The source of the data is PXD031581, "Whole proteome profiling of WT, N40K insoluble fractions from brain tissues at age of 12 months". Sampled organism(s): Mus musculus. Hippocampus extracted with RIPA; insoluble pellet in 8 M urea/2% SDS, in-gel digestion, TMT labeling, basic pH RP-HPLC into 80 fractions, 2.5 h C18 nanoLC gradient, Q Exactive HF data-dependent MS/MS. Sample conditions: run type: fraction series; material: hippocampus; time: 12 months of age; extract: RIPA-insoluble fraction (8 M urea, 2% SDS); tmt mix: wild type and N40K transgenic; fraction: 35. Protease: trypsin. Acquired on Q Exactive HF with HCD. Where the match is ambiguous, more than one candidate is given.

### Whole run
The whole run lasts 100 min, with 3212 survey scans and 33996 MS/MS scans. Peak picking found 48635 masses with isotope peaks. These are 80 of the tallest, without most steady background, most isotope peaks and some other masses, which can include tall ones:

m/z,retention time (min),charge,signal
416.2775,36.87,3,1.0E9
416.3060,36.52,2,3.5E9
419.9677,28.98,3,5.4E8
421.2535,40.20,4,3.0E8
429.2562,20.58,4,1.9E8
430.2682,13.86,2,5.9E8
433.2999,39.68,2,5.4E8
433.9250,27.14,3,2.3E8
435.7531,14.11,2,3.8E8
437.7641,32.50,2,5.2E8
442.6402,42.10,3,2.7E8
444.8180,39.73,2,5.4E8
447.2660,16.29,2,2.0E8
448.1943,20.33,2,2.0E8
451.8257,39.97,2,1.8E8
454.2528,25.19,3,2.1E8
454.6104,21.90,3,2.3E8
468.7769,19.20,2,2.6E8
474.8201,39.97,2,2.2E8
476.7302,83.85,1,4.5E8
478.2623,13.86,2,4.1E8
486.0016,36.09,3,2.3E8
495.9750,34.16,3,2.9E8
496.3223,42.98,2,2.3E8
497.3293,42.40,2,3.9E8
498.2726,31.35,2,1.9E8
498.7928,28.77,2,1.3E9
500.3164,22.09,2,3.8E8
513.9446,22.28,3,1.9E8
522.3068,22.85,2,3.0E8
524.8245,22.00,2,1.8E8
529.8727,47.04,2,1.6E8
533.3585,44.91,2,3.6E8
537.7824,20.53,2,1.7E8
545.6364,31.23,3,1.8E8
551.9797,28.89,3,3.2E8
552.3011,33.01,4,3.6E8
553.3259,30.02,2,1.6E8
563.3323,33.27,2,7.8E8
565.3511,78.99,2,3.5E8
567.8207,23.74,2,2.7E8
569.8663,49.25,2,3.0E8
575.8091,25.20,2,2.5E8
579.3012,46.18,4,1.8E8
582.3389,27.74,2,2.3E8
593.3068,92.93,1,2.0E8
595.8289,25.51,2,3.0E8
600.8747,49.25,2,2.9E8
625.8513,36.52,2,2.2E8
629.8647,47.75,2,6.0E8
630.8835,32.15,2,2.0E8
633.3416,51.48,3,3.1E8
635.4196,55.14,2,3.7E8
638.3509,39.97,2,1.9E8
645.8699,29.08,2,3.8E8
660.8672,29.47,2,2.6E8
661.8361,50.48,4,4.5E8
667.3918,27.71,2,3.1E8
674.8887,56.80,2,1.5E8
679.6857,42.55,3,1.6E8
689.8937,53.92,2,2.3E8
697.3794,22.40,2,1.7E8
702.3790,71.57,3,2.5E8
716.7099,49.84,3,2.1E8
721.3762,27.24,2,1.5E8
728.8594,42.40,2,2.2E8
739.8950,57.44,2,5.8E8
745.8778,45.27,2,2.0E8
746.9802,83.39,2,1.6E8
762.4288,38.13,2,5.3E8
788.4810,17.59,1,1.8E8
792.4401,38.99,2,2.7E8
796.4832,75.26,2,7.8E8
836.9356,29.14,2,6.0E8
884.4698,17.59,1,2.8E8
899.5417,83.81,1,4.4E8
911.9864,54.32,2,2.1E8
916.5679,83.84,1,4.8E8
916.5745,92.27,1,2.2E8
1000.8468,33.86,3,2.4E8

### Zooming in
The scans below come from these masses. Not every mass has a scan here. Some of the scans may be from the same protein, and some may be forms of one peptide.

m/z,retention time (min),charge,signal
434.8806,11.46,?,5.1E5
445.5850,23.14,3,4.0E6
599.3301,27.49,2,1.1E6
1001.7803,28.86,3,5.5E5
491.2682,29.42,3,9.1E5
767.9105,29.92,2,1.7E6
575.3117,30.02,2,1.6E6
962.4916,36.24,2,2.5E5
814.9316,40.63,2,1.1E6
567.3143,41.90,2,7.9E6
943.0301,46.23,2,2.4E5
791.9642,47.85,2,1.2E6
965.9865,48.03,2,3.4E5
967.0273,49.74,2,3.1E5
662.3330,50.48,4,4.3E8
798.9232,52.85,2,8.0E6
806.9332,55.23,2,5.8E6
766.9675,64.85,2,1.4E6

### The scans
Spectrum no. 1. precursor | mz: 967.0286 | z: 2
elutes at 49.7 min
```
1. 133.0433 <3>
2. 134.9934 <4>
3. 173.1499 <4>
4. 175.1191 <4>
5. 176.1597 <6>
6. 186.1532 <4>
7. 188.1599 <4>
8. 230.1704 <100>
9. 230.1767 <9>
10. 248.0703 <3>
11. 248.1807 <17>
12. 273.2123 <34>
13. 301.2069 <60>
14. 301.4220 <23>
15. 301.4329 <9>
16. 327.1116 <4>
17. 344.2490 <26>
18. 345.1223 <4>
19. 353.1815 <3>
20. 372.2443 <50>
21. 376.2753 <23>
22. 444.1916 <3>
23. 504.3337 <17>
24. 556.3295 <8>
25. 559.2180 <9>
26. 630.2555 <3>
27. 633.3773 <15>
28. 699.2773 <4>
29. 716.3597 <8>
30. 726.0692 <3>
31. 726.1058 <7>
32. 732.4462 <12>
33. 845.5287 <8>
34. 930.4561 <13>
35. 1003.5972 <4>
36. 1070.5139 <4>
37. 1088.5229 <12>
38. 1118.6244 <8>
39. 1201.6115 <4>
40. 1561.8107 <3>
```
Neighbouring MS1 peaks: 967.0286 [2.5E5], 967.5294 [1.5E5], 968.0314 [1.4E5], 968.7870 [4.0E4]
Proposed sequence: [+229.1629]-AAPSC[+57.0215]VDASIVEQK[+229.1629] (99%)
What each peak is:
  230.1704 cleaved tag
  301.2069 b(1)
  372.2443 b(2)
  273.2123 a(1)
  344.2490 a(2)
  376.2753 y(1)
  504.3337 y(2)
  633.3773 y(3)
  930.4561 b(7)
  732.4462 y(4)
  1088.5229 b(9)
  559.2180 int. PSC[+57.0215]VD
  845.5287 y(5)
  716.3597 b(5)
  556.3295 b(4)
  1118.6244 y(8)
  1003.5972 y(7)
  327.1116 int. PSC[+57.0215]-18
  1201.6115 b(10)
  345.1223 int. PSC[+57.0215]
  1070.5139 b(9)-18
  1561.8107 y(12)
  444.1916 int. PSC[+57.0215]V
  248.0703 int. SC[+57.0215]
  133.0433 imm C(cam)
  630.2555 int. PSC[+57.0215]VDA

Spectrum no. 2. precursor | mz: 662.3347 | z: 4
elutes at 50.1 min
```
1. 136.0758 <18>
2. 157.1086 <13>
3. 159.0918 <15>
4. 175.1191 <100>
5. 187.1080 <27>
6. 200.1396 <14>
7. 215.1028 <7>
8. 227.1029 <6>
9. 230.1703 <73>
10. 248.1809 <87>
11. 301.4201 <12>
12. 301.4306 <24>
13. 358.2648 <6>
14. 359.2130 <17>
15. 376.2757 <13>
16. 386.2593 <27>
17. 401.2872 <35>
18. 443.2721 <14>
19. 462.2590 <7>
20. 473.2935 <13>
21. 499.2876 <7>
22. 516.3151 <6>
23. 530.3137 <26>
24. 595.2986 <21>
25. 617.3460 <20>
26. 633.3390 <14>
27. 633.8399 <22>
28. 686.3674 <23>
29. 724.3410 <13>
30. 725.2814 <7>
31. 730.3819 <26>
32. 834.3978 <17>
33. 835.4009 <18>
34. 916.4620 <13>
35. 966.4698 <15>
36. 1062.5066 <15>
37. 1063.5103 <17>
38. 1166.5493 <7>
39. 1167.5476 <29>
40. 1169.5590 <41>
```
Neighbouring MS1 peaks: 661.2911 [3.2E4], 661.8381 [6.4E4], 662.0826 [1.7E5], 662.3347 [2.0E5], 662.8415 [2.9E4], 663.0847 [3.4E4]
Proposed sequence: [+229.1629]-GVSGSCNIDVVCPEGDGRRDIIR (90%)
What each peak is:
  175.1191 y(1)
  230.1703 cleaved tag
  401.2872 y(3)
  386.2593 b(2)
  530.3137 b(4)
  617.3460 b(5)
  835.4009 b(7) M+1
  834.3978 b(7)
  1063.5103 b(9) M+1
  1062.5066 b(9)
  633.3390 y(11)-18(2+)
  443.2721 y(7)(2+)
  473.2935 b(3)
  157.1086 y(1)-18
  499.2876 y(4)-17
  358.2648 a(2)
  516.3151 y(4)

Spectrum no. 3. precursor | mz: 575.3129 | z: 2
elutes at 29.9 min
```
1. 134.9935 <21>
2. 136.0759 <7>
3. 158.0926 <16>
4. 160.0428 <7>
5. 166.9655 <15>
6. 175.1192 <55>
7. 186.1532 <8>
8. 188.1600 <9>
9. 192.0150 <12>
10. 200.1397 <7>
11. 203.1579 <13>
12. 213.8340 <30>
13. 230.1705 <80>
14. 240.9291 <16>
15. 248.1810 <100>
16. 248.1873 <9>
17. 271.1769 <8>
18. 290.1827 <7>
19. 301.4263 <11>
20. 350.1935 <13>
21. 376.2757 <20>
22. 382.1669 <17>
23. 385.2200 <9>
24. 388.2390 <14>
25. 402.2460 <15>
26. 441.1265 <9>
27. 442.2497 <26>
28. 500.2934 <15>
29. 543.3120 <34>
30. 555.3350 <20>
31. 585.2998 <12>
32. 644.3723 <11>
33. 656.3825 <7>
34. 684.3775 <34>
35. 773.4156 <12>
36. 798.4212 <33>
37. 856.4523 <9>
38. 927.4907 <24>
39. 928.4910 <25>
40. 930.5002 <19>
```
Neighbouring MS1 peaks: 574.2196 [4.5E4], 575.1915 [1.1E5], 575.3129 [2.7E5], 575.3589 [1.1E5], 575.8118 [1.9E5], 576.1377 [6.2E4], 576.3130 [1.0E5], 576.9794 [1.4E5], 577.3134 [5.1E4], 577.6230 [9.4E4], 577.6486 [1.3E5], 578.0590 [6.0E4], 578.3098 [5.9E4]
Proposed sequence: [+229.1629]-M[+15.9949]ELENIR (99%)
What each peak is:
  230.1705 cleaved tag
  175.1192 y(1)
  543.3120 p-64(2+)
  684.3775 b(4)-64
  798.4212 b(5)-64
  442.2497 b(2)-64
  555.3350 b(3)-64
  158.0926 y(1)-17
  402.2460 y(3)
  773.4156 y(6)
  644.3723 y(5)
  385.2200 y(3)-17
  271.1769 y(2)-17

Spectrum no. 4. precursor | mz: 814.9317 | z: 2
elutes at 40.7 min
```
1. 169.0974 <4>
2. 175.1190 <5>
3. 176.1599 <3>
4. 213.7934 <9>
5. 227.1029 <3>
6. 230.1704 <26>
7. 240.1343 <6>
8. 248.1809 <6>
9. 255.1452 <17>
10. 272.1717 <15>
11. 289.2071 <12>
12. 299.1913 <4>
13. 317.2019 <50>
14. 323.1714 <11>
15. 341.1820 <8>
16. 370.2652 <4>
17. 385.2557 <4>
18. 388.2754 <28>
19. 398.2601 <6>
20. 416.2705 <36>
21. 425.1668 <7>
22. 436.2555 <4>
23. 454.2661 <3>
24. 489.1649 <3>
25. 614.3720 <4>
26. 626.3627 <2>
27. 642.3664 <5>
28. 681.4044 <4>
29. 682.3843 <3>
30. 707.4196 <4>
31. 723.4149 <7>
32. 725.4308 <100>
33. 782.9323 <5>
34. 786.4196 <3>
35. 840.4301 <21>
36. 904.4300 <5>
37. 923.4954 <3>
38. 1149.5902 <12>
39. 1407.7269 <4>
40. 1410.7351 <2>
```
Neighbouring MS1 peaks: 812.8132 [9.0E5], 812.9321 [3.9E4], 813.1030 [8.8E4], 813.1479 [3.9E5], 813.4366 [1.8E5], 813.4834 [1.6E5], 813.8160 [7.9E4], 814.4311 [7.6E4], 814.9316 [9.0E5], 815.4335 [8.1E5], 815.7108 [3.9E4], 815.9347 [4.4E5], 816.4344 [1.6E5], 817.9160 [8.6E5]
Proposed sequence: [+229.1629]-SVPEM[+15.9949]DPAATIPR (99%)
What each peak is:
  725.4308 y(7)
  317.2019 b(1)
  416.2705 b(2)
  388.2754 a(2)
  230.1704 cleaved tag
  840.4301 b(6)-64
  255.1452 y(2)-17
  272.1717 y(2)
  289.2071 a(1)
  1149.5902 y(11)-64
  341.1820 int. PAAT
  240.1343 int. PAA
  398.2601 b(2)-18
  642.3664 b(4)
  175.1190 y(1)
  904.4300 b(6)
  782.9323 p-64(2+)
  707.4196 y(7)-18
  614.3720 a(4)
  385.2557 y(3)
  169.0974 int. PA
  454.2661 int. PAATI
  227.1029 int. PE
  923.4954 y(9)-64
  489.1649 int. PEM[+15.9949]D

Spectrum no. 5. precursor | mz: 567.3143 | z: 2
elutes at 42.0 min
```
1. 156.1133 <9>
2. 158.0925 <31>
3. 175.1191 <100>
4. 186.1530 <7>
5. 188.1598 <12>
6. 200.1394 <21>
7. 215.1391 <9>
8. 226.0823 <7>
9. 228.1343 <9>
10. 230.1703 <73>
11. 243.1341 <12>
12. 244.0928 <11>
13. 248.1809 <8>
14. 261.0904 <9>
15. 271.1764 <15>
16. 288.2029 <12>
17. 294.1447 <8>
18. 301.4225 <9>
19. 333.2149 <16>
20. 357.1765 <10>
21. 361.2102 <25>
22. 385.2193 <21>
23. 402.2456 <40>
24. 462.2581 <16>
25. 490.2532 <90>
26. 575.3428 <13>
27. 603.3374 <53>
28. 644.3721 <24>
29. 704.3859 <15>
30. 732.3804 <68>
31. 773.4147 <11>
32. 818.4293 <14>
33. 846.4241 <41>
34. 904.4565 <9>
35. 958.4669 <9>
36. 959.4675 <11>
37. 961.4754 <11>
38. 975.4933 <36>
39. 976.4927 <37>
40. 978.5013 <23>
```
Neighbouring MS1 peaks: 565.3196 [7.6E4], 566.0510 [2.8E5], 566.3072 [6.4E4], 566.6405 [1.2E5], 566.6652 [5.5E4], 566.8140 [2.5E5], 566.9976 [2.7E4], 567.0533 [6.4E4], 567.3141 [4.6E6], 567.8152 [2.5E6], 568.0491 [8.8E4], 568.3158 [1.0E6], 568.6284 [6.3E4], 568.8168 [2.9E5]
Compared with scan 3, the neutral mass is about 16.00 Da lighter. The peaks in common include that scan's y(1), y(3), y(5) and y(6).
Proposed sequence: [+229.1629]-MELENIR (99%)
What each peak is:
  175.1191 y(1)
  490.2532 b(2)
  230.1703 cleaved tag
  732.3804 b(4)
  603.3374 b(3)
  846.4241 b(5)
  402.2456 y(3)
  158.0925 y(1)-17
  361.2102 b(1)
  644.3721 y(5)
  200.1394 int. NI-28
  385.2193 y(3)-17
  462.2581 a(2)
  333.2149 a(1)
  704.3859 a(4)
  271.1764 y(2)-17
  818.4293 a(5)
  575.3428 a(3)
  288.2029 y(2)
  243.1341 int. EL
  244.0928 int. EN
  773.4147 y(6)
  357.1765 int. LEN
  215.1391 int. EL-28
  228.1343 int. NI
  226.0823 int. EN-18

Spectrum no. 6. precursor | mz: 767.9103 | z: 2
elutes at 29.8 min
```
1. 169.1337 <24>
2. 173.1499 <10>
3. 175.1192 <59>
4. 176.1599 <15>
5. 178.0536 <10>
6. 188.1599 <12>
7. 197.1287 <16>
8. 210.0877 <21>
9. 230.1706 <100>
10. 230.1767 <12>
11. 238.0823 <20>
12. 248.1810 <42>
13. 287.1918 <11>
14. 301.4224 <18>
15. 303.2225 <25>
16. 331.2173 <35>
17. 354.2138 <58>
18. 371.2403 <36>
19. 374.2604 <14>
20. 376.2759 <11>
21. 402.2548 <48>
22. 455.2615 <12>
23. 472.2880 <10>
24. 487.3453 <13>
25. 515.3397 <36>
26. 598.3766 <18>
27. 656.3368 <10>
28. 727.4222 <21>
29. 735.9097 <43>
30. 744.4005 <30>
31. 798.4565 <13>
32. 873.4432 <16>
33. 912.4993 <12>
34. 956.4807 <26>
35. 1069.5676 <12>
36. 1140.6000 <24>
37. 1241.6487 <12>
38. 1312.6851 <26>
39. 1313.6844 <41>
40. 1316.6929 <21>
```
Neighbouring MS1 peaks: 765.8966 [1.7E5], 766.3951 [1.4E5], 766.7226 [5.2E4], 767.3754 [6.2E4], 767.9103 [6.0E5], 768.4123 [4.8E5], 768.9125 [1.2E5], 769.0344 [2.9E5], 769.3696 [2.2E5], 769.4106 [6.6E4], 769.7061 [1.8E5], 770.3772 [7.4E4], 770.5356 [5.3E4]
Proposed sequence: [+229.1629]-TALM[+15.9949]EANSTPVR (99%)
What each peak is:
  230.1706 cleaved tag
  175.1192 y(1)
  354.2138 y(3)-17
  402.2548 b(2)
  735.9097 p-64(2+)
  515.3397 b(3)
  371.2403 y(3)
  331.2173 b(1)
  744.4005 y(7)
  956.4807 y(9)-64
  303.2225 a(1)
  169.1337 int. PV-28
  1140.6000 y(11)-64
  727.4222 b(5)-64
  598.3766 b(4)-64
  197.1287 int. PV
  873.4432 y(8)
  374.2604 a(2)
  798.4565 b(6)-64
  487.3453 a(3)
  1069.5676 y(10)-64
  455.2615 y(4)-17
  912.4993 b(7)-64
  472.2880 y(4)
  656.3368 y(6)-17

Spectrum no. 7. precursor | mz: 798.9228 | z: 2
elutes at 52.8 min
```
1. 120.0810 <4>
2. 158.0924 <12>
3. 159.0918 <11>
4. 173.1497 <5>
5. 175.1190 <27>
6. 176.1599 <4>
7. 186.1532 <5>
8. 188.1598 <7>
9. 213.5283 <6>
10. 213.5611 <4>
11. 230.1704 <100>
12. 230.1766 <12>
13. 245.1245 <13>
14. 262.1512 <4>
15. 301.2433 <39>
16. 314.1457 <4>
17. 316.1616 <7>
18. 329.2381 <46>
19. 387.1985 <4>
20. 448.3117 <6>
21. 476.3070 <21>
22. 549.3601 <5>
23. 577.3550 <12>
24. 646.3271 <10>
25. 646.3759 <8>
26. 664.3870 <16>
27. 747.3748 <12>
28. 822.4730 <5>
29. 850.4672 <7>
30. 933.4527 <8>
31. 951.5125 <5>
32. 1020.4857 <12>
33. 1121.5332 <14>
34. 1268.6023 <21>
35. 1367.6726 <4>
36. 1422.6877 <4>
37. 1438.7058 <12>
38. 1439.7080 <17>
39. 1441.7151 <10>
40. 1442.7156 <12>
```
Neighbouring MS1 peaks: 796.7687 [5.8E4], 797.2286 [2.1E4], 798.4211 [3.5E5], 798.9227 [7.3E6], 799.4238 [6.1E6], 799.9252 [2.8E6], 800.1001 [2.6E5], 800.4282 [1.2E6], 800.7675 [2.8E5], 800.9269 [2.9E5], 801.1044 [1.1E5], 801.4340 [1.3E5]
Proposed sequence: [+229.1629]-VFTSWTGGGAAASR (99%)
What each peak is:
  230.1704 cleaved tag
  329.2381 b(1)
  301.2433 a(1)
  175.1190 y(1)
  1268.6023 y(13)
  476.3070 b(2)
  664.3870 b(4)
  1121.5332 y(12)
  245.1245 y(2)-17
  747.3748 y(9)
  577.3550 b(3)
  158.0924 y(1)-17
  1020.4857 y(11)
  159.0918 imm W
  646.3271 y(8)
  646.3759 b(4)-18
  933.4527 y(10)
  850.4672 b(5)
  316.1616 y(3)-17
  448.3117 a(2)
  822.4730 a(5)
  549.3601 a(3)
  951.5125 b(6)
  262.1512 y(2)
  120.0810 imm F
  387.1985 y(4)-17

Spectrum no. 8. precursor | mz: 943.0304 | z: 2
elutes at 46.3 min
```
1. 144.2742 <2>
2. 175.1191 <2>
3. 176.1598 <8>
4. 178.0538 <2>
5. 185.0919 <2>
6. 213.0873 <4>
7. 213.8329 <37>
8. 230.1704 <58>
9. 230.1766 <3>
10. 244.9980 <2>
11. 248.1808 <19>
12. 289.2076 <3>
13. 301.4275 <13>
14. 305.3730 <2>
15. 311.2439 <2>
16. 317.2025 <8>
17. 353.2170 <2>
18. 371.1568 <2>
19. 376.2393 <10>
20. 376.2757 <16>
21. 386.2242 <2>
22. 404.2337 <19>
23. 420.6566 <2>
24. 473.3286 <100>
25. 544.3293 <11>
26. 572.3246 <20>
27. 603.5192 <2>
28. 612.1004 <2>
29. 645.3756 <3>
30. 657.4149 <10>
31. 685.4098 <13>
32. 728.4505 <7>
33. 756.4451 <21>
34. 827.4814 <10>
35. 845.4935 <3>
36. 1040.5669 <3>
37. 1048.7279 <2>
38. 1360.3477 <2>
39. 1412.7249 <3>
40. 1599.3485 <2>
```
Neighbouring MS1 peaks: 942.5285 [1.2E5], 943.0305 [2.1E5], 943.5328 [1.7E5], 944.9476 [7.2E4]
Proposed sequence: [+229.1629]-SSPALAAPDASVDPK[+229.1629] at M+1 (99%)
What each peak is:
  473.3286 y(2)
  230.1704 cleaved tag
  756.4451 b(6)
  572.3246 b(4)
  404.2337 b(2)
  376.2757 y(1)
  685.4098 b(5)
  544.3293 a(4)
  376.2393 a(2)
  827.4814 b(7)
  657.4149 a(5)
  317.2025 b(1)
  728.4505 a(6)
  213.0873 int. PD
  289.2076 a(1)
  845.4935 y(6)
  185.0919 int. SP
  353.2170 int. PALA
  371.1568 int. PDAS
  386.2242 b(2)-18

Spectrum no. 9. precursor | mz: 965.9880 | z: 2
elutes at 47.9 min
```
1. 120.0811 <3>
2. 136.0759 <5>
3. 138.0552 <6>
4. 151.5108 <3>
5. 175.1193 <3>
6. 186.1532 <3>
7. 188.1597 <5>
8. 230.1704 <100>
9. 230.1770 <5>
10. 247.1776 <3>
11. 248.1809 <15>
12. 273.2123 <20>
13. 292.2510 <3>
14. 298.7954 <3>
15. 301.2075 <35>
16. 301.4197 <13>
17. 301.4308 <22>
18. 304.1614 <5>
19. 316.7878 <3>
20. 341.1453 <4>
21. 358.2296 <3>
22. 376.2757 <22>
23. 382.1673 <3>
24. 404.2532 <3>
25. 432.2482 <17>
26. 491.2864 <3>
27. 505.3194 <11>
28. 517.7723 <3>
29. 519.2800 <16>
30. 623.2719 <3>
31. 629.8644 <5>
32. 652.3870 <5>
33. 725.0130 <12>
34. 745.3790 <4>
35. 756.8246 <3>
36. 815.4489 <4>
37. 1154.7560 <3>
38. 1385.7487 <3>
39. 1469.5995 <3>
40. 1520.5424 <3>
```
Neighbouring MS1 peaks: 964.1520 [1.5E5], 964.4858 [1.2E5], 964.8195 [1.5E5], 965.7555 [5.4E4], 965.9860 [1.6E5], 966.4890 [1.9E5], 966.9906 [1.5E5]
Proposed sequence: [+229.1629]-AMSPENQEYFEK[+229.1629] (99%)
What each peak is:
  230.1704 cleaved tag
  301.2075 b(1)
  376.2757 y(1)
  273.2123 a(1)
  432.2482 b(2)
  519.2800 b(3)
  505.3194 y(2)
  652.3870 y(3)
  136.0759 imm Y
  745.3790 b(5)
  815.4489 y(4)
  341.1453 int. PEN
  491.2864 a(3)
  120.0811 imm F
  404.2532 a(2)

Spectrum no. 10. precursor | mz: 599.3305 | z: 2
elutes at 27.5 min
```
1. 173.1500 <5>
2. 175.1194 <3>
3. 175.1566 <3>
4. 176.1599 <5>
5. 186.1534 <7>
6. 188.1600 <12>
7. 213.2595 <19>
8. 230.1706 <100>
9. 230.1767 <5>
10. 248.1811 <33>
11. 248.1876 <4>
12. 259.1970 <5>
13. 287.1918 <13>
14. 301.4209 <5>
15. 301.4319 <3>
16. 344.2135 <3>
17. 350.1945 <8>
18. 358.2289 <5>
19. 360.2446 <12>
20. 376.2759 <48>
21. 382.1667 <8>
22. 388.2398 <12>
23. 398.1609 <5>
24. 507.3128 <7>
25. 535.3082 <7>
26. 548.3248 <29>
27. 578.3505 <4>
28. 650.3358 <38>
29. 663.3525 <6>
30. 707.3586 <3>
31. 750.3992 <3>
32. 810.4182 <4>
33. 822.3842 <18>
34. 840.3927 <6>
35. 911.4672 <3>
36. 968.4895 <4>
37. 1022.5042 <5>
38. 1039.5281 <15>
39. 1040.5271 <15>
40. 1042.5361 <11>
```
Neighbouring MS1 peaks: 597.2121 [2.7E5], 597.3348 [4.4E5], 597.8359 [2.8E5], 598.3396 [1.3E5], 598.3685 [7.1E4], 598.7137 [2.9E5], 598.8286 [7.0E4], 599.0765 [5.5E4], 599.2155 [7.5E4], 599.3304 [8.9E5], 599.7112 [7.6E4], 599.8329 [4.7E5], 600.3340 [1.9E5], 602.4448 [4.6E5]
Proposed sequence: [+229.1629]-GTFDGDK[+229.1629] (99%)
What each peak is:
  230.1706 cleaved tag
  376.2759 y(1)
  650.3358 b(4)
  548.3248 y(3)
  822.3842 b(6)
  287.1918 b(1)
  388.2398 b(2)
  360.2446 a(2)
  507.3128 a(3)
  535.3082 b(3)
  663.3525 y(4)
  259.1970 a(1)
  810.4182 y(5)
  707.3586 b(5)
  911.4672 y(6)

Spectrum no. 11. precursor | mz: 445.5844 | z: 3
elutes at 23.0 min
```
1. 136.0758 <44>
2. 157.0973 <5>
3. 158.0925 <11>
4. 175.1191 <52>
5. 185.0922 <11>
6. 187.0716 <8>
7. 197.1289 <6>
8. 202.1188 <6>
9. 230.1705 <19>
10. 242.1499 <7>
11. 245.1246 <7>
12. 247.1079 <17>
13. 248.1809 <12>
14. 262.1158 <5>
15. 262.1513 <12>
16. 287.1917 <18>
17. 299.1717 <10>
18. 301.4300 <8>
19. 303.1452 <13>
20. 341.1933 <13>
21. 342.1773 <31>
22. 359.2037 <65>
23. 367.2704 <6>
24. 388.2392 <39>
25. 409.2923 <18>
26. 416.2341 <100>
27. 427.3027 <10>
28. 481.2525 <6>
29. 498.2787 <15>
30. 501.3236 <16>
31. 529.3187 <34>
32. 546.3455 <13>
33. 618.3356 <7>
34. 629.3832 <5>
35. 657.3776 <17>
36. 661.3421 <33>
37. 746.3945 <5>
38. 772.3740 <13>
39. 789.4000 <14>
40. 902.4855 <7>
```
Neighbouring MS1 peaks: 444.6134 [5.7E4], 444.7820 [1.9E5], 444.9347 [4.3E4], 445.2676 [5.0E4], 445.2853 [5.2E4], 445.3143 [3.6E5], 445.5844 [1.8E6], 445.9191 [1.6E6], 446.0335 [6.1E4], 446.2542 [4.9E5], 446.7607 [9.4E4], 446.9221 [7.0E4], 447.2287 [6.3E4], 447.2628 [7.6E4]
Proposed sequence: [+229.1629]-GELQYRPSR (99%)
What each peak is:
  416.2341 b(2)
  359.2037 y(3)
  175.1191 y(1)
  136.0758 imm Y
  388.2392 a(2)
  529.3187 b(3)
  661.3421 y(5)-17
  342.1773 y(3)-17
  230.1705 cleaved tag
  287.1917 b(1)
  657.3776 b(4)
  501.3236 a(3)
  498.2787 y(4)-17
  789.4000 y(6)-17
  341.1933 y(3)-18
  262.1513 y(2)
  158.0925 y(1)-17
  185.0922 int. PS
  902.4855 y(7)-17
  242.1499 int. LQ
  245.1246 y(2)-17
  629.3832 a(4)
  157.0973 int. PS-28

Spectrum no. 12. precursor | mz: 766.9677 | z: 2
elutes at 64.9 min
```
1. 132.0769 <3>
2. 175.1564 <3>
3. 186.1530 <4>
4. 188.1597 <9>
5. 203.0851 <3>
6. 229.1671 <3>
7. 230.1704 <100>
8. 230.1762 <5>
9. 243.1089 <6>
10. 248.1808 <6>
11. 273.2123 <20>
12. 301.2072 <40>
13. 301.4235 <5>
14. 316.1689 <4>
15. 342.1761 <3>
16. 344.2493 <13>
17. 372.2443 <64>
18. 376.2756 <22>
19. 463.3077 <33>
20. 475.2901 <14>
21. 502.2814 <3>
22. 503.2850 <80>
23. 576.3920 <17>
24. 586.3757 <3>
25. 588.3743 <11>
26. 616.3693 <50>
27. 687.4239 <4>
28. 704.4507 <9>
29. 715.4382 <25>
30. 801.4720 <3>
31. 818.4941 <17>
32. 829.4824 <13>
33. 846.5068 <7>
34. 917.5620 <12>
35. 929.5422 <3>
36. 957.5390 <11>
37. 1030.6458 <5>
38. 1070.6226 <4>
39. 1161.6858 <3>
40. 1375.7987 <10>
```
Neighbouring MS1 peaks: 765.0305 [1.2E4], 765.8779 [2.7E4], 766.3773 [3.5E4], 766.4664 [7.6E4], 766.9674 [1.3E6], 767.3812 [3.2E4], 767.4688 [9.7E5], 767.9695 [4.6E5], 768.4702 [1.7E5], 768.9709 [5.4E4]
Proposed sequence: [+229.1629]-AAMIVNQLSK[+229.1629] (99%)
What each peak is:
  230.1704 cleaved tag
  503.2850 b(3)
  372.2443 b(2)
  616.3693 b(4)
  301.2072 b(1)
  463.3077 y(2)
  715.4382 b(5)
  376.2756 y(1)
  273.2123 a(1)
  818.4941 y(5)
  576.3920 y(3)
  475.2901 a(3)
  344.2493 a(2)
  829.4824 b(6)
  917.5620 y(6)
  588.3743 a(4)
  957.5390 b(7)
  704.4507 y(4)
  243.1089 int. NQ
  1030.6458 y(7)
  687.4239 y(4)-17
  1070.6226 b(8)
  316.1689 int. AMI
  342.1761 int. VNQ
  203.0851 int. AM
  929.5422 a(7)
  1161.6858 y(8)
  801.4720 y(5)-17

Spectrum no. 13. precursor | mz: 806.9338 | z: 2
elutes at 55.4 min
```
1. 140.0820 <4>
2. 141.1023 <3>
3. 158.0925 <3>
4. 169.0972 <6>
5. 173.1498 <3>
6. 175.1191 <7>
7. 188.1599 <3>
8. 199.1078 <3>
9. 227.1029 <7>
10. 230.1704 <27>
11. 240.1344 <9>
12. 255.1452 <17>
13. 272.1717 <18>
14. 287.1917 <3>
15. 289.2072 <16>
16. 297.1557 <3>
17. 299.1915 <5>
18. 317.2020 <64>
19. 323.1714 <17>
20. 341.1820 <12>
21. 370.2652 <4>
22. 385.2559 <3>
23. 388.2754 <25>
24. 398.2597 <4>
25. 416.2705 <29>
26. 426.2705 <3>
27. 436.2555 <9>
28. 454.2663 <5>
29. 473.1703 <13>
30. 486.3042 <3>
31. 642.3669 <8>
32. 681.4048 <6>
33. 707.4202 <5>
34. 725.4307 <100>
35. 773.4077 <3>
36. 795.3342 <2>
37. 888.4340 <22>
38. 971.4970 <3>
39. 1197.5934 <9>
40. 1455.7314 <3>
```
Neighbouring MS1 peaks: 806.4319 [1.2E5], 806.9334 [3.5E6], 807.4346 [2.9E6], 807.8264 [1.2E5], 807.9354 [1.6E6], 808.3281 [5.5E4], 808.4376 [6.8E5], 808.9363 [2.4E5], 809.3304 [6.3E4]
Relative to scan 4, this peptide measures about 16.00 Da lighter. Recurring here: scan 4's b(1), b(2), b(4), y(1), y(2), y(3) and y(7). Moved by the same mass: that scan's b(6) to 888.4340.
Proposed sequence: [+229.1629]-SVPEMDPAATIPR (99%)
What each peak is:
  725.4307 y(7)
  317.2020 b(1)
  416.2705 b(2)
  230.1704 cleaved tag
  388.2754 a(2)
  888.4340 b(6)
  272.1717 y(2)
  255.1452 y(2)-17
  289.2072 a(1)
  473.1703 int. PEMD
  341.1820 int. PAAT
  1197.5934 y(11)
  240.1344 int. PAA
  642.3669 b(4)
  227.1029 int. PE
  175.1191 y(1)
  169.0972 int. PA
  454.2663 int. PAATI
  707.4202 y(7)-18
  398.2597 b(2)-18
  385.2559 y(3)
  158.0925 y(1)-17
  773.4077 b(5)
  199.1078 int. PE-28
  486.3042 y(4)
  141.1023 int. PA-28
  971.4970 y(9)

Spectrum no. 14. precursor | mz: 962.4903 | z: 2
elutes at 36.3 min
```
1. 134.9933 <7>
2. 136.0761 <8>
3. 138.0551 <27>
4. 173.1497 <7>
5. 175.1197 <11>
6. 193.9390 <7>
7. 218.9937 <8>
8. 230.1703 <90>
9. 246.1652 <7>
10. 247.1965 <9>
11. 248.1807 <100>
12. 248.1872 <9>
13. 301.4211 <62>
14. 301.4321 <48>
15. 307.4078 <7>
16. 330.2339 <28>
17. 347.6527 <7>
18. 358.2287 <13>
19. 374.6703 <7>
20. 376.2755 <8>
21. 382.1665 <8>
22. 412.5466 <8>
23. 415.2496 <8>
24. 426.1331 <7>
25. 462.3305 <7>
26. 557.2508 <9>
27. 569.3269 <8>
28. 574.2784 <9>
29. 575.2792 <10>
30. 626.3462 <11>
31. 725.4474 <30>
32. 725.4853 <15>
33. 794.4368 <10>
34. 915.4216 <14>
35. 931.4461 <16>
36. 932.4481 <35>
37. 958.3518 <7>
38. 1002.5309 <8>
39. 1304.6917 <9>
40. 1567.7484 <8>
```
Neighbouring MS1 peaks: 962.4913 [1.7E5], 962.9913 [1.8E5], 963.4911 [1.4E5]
Proposed sequence: [+229.1629]-QGPGGPAQAPPYPGMNR (99%)
What each peak is:
  230.1703 cleaved tag
  330.2339 a(1)
  931.4461 y(8)
  358.2287 b(1)
  175.1197 y(1)
  626.3462 b(5)
  794.4368 b(7)
  557.2508 y(5)-17
  574.2784 y(5)
  415.2496 b(2)
  136.0761 imm Y
  569.3269 b(4)

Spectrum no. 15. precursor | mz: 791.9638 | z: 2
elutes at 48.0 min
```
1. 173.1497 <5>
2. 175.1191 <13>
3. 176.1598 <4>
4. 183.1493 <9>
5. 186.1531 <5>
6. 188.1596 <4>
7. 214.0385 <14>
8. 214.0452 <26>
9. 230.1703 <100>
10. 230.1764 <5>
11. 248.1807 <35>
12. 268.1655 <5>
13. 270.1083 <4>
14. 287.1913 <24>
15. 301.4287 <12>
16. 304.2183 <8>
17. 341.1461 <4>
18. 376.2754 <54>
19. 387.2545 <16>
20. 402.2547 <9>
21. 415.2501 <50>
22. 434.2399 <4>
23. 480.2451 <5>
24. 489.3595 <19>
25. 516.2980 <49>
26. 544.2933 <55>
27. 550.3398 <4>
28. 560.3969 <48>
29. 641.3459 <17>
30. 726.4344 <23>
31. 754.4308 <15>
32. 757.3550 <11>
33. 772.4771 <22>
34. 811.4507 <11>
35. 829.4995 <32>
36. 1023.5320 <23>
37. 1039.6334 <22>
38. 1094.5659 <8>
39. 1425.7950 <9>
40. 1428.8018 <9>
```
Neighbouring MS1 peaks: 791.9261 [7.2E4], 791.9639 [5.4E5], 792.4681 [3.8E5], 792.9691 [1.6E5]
Proposed sequence: [+229.1629]-GQEPLGPDALK[+229.1629] (99%)
What each peak is:
  230.1703 cleaved tag
  544.2933 b(3)
  376.2754 y(1)
  415.2501 b(2)
  516.2980 a(3)
  560.3969 y(3)
  829.4995 y(6)
  287.1913 b(1)
  726.4344 a(5)
  1023.5320 b(8)
  772.4771 y(5)
  1039.6334 y(8)
  489.3595 y(2)
  641.3459 b(4)
  387.2545 a(2)
  754.4308 b(5)
  811.4507 b(6)
  1094.5659 b(9)
  480.2451 int. PLGPD
  268.1655 int. PLG
  341.1461 int. GPDA
  270.1083 int. GPD

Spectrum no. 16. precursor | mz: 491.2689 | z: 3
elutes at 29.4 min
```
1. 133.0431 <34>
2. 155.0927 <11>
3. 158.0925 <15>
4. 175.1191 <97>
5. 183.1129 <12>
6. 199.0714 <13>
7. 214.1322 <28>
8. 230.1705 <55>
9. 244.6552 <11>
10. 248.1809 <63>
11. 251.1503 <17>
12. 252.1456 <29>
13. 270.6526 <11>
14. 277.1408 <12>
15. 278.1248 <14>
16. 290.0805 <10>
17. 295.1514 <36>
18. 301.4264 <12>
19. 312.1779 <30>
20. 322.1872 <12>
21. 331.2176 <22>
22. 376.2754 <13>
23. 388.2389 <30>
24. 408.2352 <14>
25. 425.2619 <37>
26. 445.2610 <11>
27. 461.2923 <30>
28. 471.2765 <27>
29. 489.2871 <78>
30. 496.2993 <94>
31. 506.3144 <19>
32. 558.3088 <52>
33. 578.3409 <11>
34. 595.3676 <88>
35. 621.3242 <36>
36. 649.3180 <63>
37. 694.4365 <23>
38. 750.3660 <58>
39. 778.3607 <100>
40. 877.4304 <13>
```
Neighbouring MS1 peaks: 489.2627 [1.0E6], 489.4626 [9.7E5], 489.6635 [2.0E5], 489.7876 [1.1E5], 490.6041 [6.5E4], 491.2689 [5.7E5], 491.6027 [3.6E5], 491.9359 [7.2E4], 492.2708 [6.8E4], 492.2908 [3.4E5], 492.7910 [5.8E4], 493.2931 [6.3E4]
Proposed sequence: [+229.1629]-TGTC[+57.0215]EVVALHR (99%)
What each peak is:
  778.3607 b(5)
  175.1191 y(1)
  496.2993 y(4)
  595.3676 y(5)
  489.2871 b(3)
  649.3180 b(4)
  750.3660 a(5)
  230.1705 cleaved tag
  425.2619 y(3)
  621.3242 a(4)
  295.1514 y(2)-17
  133.0431 imm C(cam)
  388.2389 b(2)
  312.1779 y(2)
  461.2923 a(3)
  471.2765 b(3)-18
  694.4365 y(6)
  331.2176 b(1)
  251.1503 int. LH
  158.0925 y(1)-17
  408.2352 y(3)-17
  877.4304 b(6)
  322.1872 int. ALH
  578.3409 y(5)-17
  290.0805 int. C[+57.0215]E

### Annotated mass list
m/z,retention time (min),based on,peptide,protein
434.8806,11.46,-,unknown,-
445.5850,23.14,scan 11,[+229.1629]-GELQYRPSR,Tbc1d10b
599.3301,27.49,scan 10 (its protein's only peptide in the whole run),[+229.1629]-GTFDGDK[+229.1629],Pum1 (rests on one peptide)
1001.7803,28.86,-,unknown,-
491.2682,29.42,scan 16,[+229.1629]-TGTC[+57.0215]EVVALHR,Tafa2
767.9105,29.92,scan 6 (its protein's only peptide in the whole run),[+229.1629]-TALM[+15.9949]EANSTPVR,Plekhb1 (rests on one peptide)
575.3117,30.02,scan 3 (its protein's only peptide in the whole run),[+229.1629]-M[+15.9949]ELENIR,Cyth2 (rests on one peptide)
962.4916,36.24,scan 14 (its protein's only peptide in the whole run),[+229.1629]-QGPGGPAQAPPYPGMNR,Arid1b (rests on one peptide)
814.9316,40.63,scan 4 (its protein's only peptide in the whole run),[+229.1629]-SVPEM[+15.9949]DPAATIPR,Tom1l2 (rests on one peptide)
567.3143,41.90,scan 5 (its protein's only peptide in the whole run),[+229.1629]-MELENIR,Cyth2 (rests on one peptide)
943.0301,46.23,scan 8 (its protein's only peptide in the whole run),[+229.1629]-SSPALAAPDASVDPK[+229.1629] at M+1,Arid1b (rests on one peptide)
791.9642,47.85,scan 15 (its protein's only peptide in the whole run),[+229.1629]-GQEPLGPDALK[+229.1629],Tcf25 (rests on one peptide)
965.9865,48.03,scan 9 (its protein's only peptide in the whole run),[+229.1629]-AMSPENQEYFEK[+229.1629],Rhobtb2 (rests on one peptide)
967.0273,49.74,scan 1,[+229.1629]-AAPSC[+57.0215]VDASIVEQK[+229.1629],Tafa2
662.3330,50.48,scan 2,[+229.1629]-GVSGSCNIDVVCPEGDGRRDIIR,"Protease 1 (P15636) of Achromobacter lyticus, a contaminant"
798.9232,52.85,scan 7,[+229.1629]-VFTSWTGGGAAASR,"Protease 1 (P15636) of Achromobacter lyticus, a contaminant"
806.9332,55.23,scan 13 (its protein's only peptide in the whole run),[+229.1629]-SVPEMDPAATIPR,Tom1l2 (rests on one peptide)
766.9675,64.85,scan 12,[+229.1629]-AAMIVNQLSK[+229.1629],Jup

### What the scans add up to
- Scans 1 and 16: 2 peptides of Chemokine-like protein TAFA-2 (Tafa2, Q7TPG7). These scans cover residues 41-51 and 80-93 of its 131 residues.
- Scans 2 and 7: 2 peptides of Protease 1 (P15636, Achromobacter lyticus), a common contaminant. These scans cover residues 206-228 and 435-448 of its 653 residues.
- Scans 8 and 14: 2 peptides of AT-rich interactive domain-containing protein 1B (Arid1b, E9Q4N7). These scans cover residues 1536-1552 and 1818-1832 of its 2306 residues.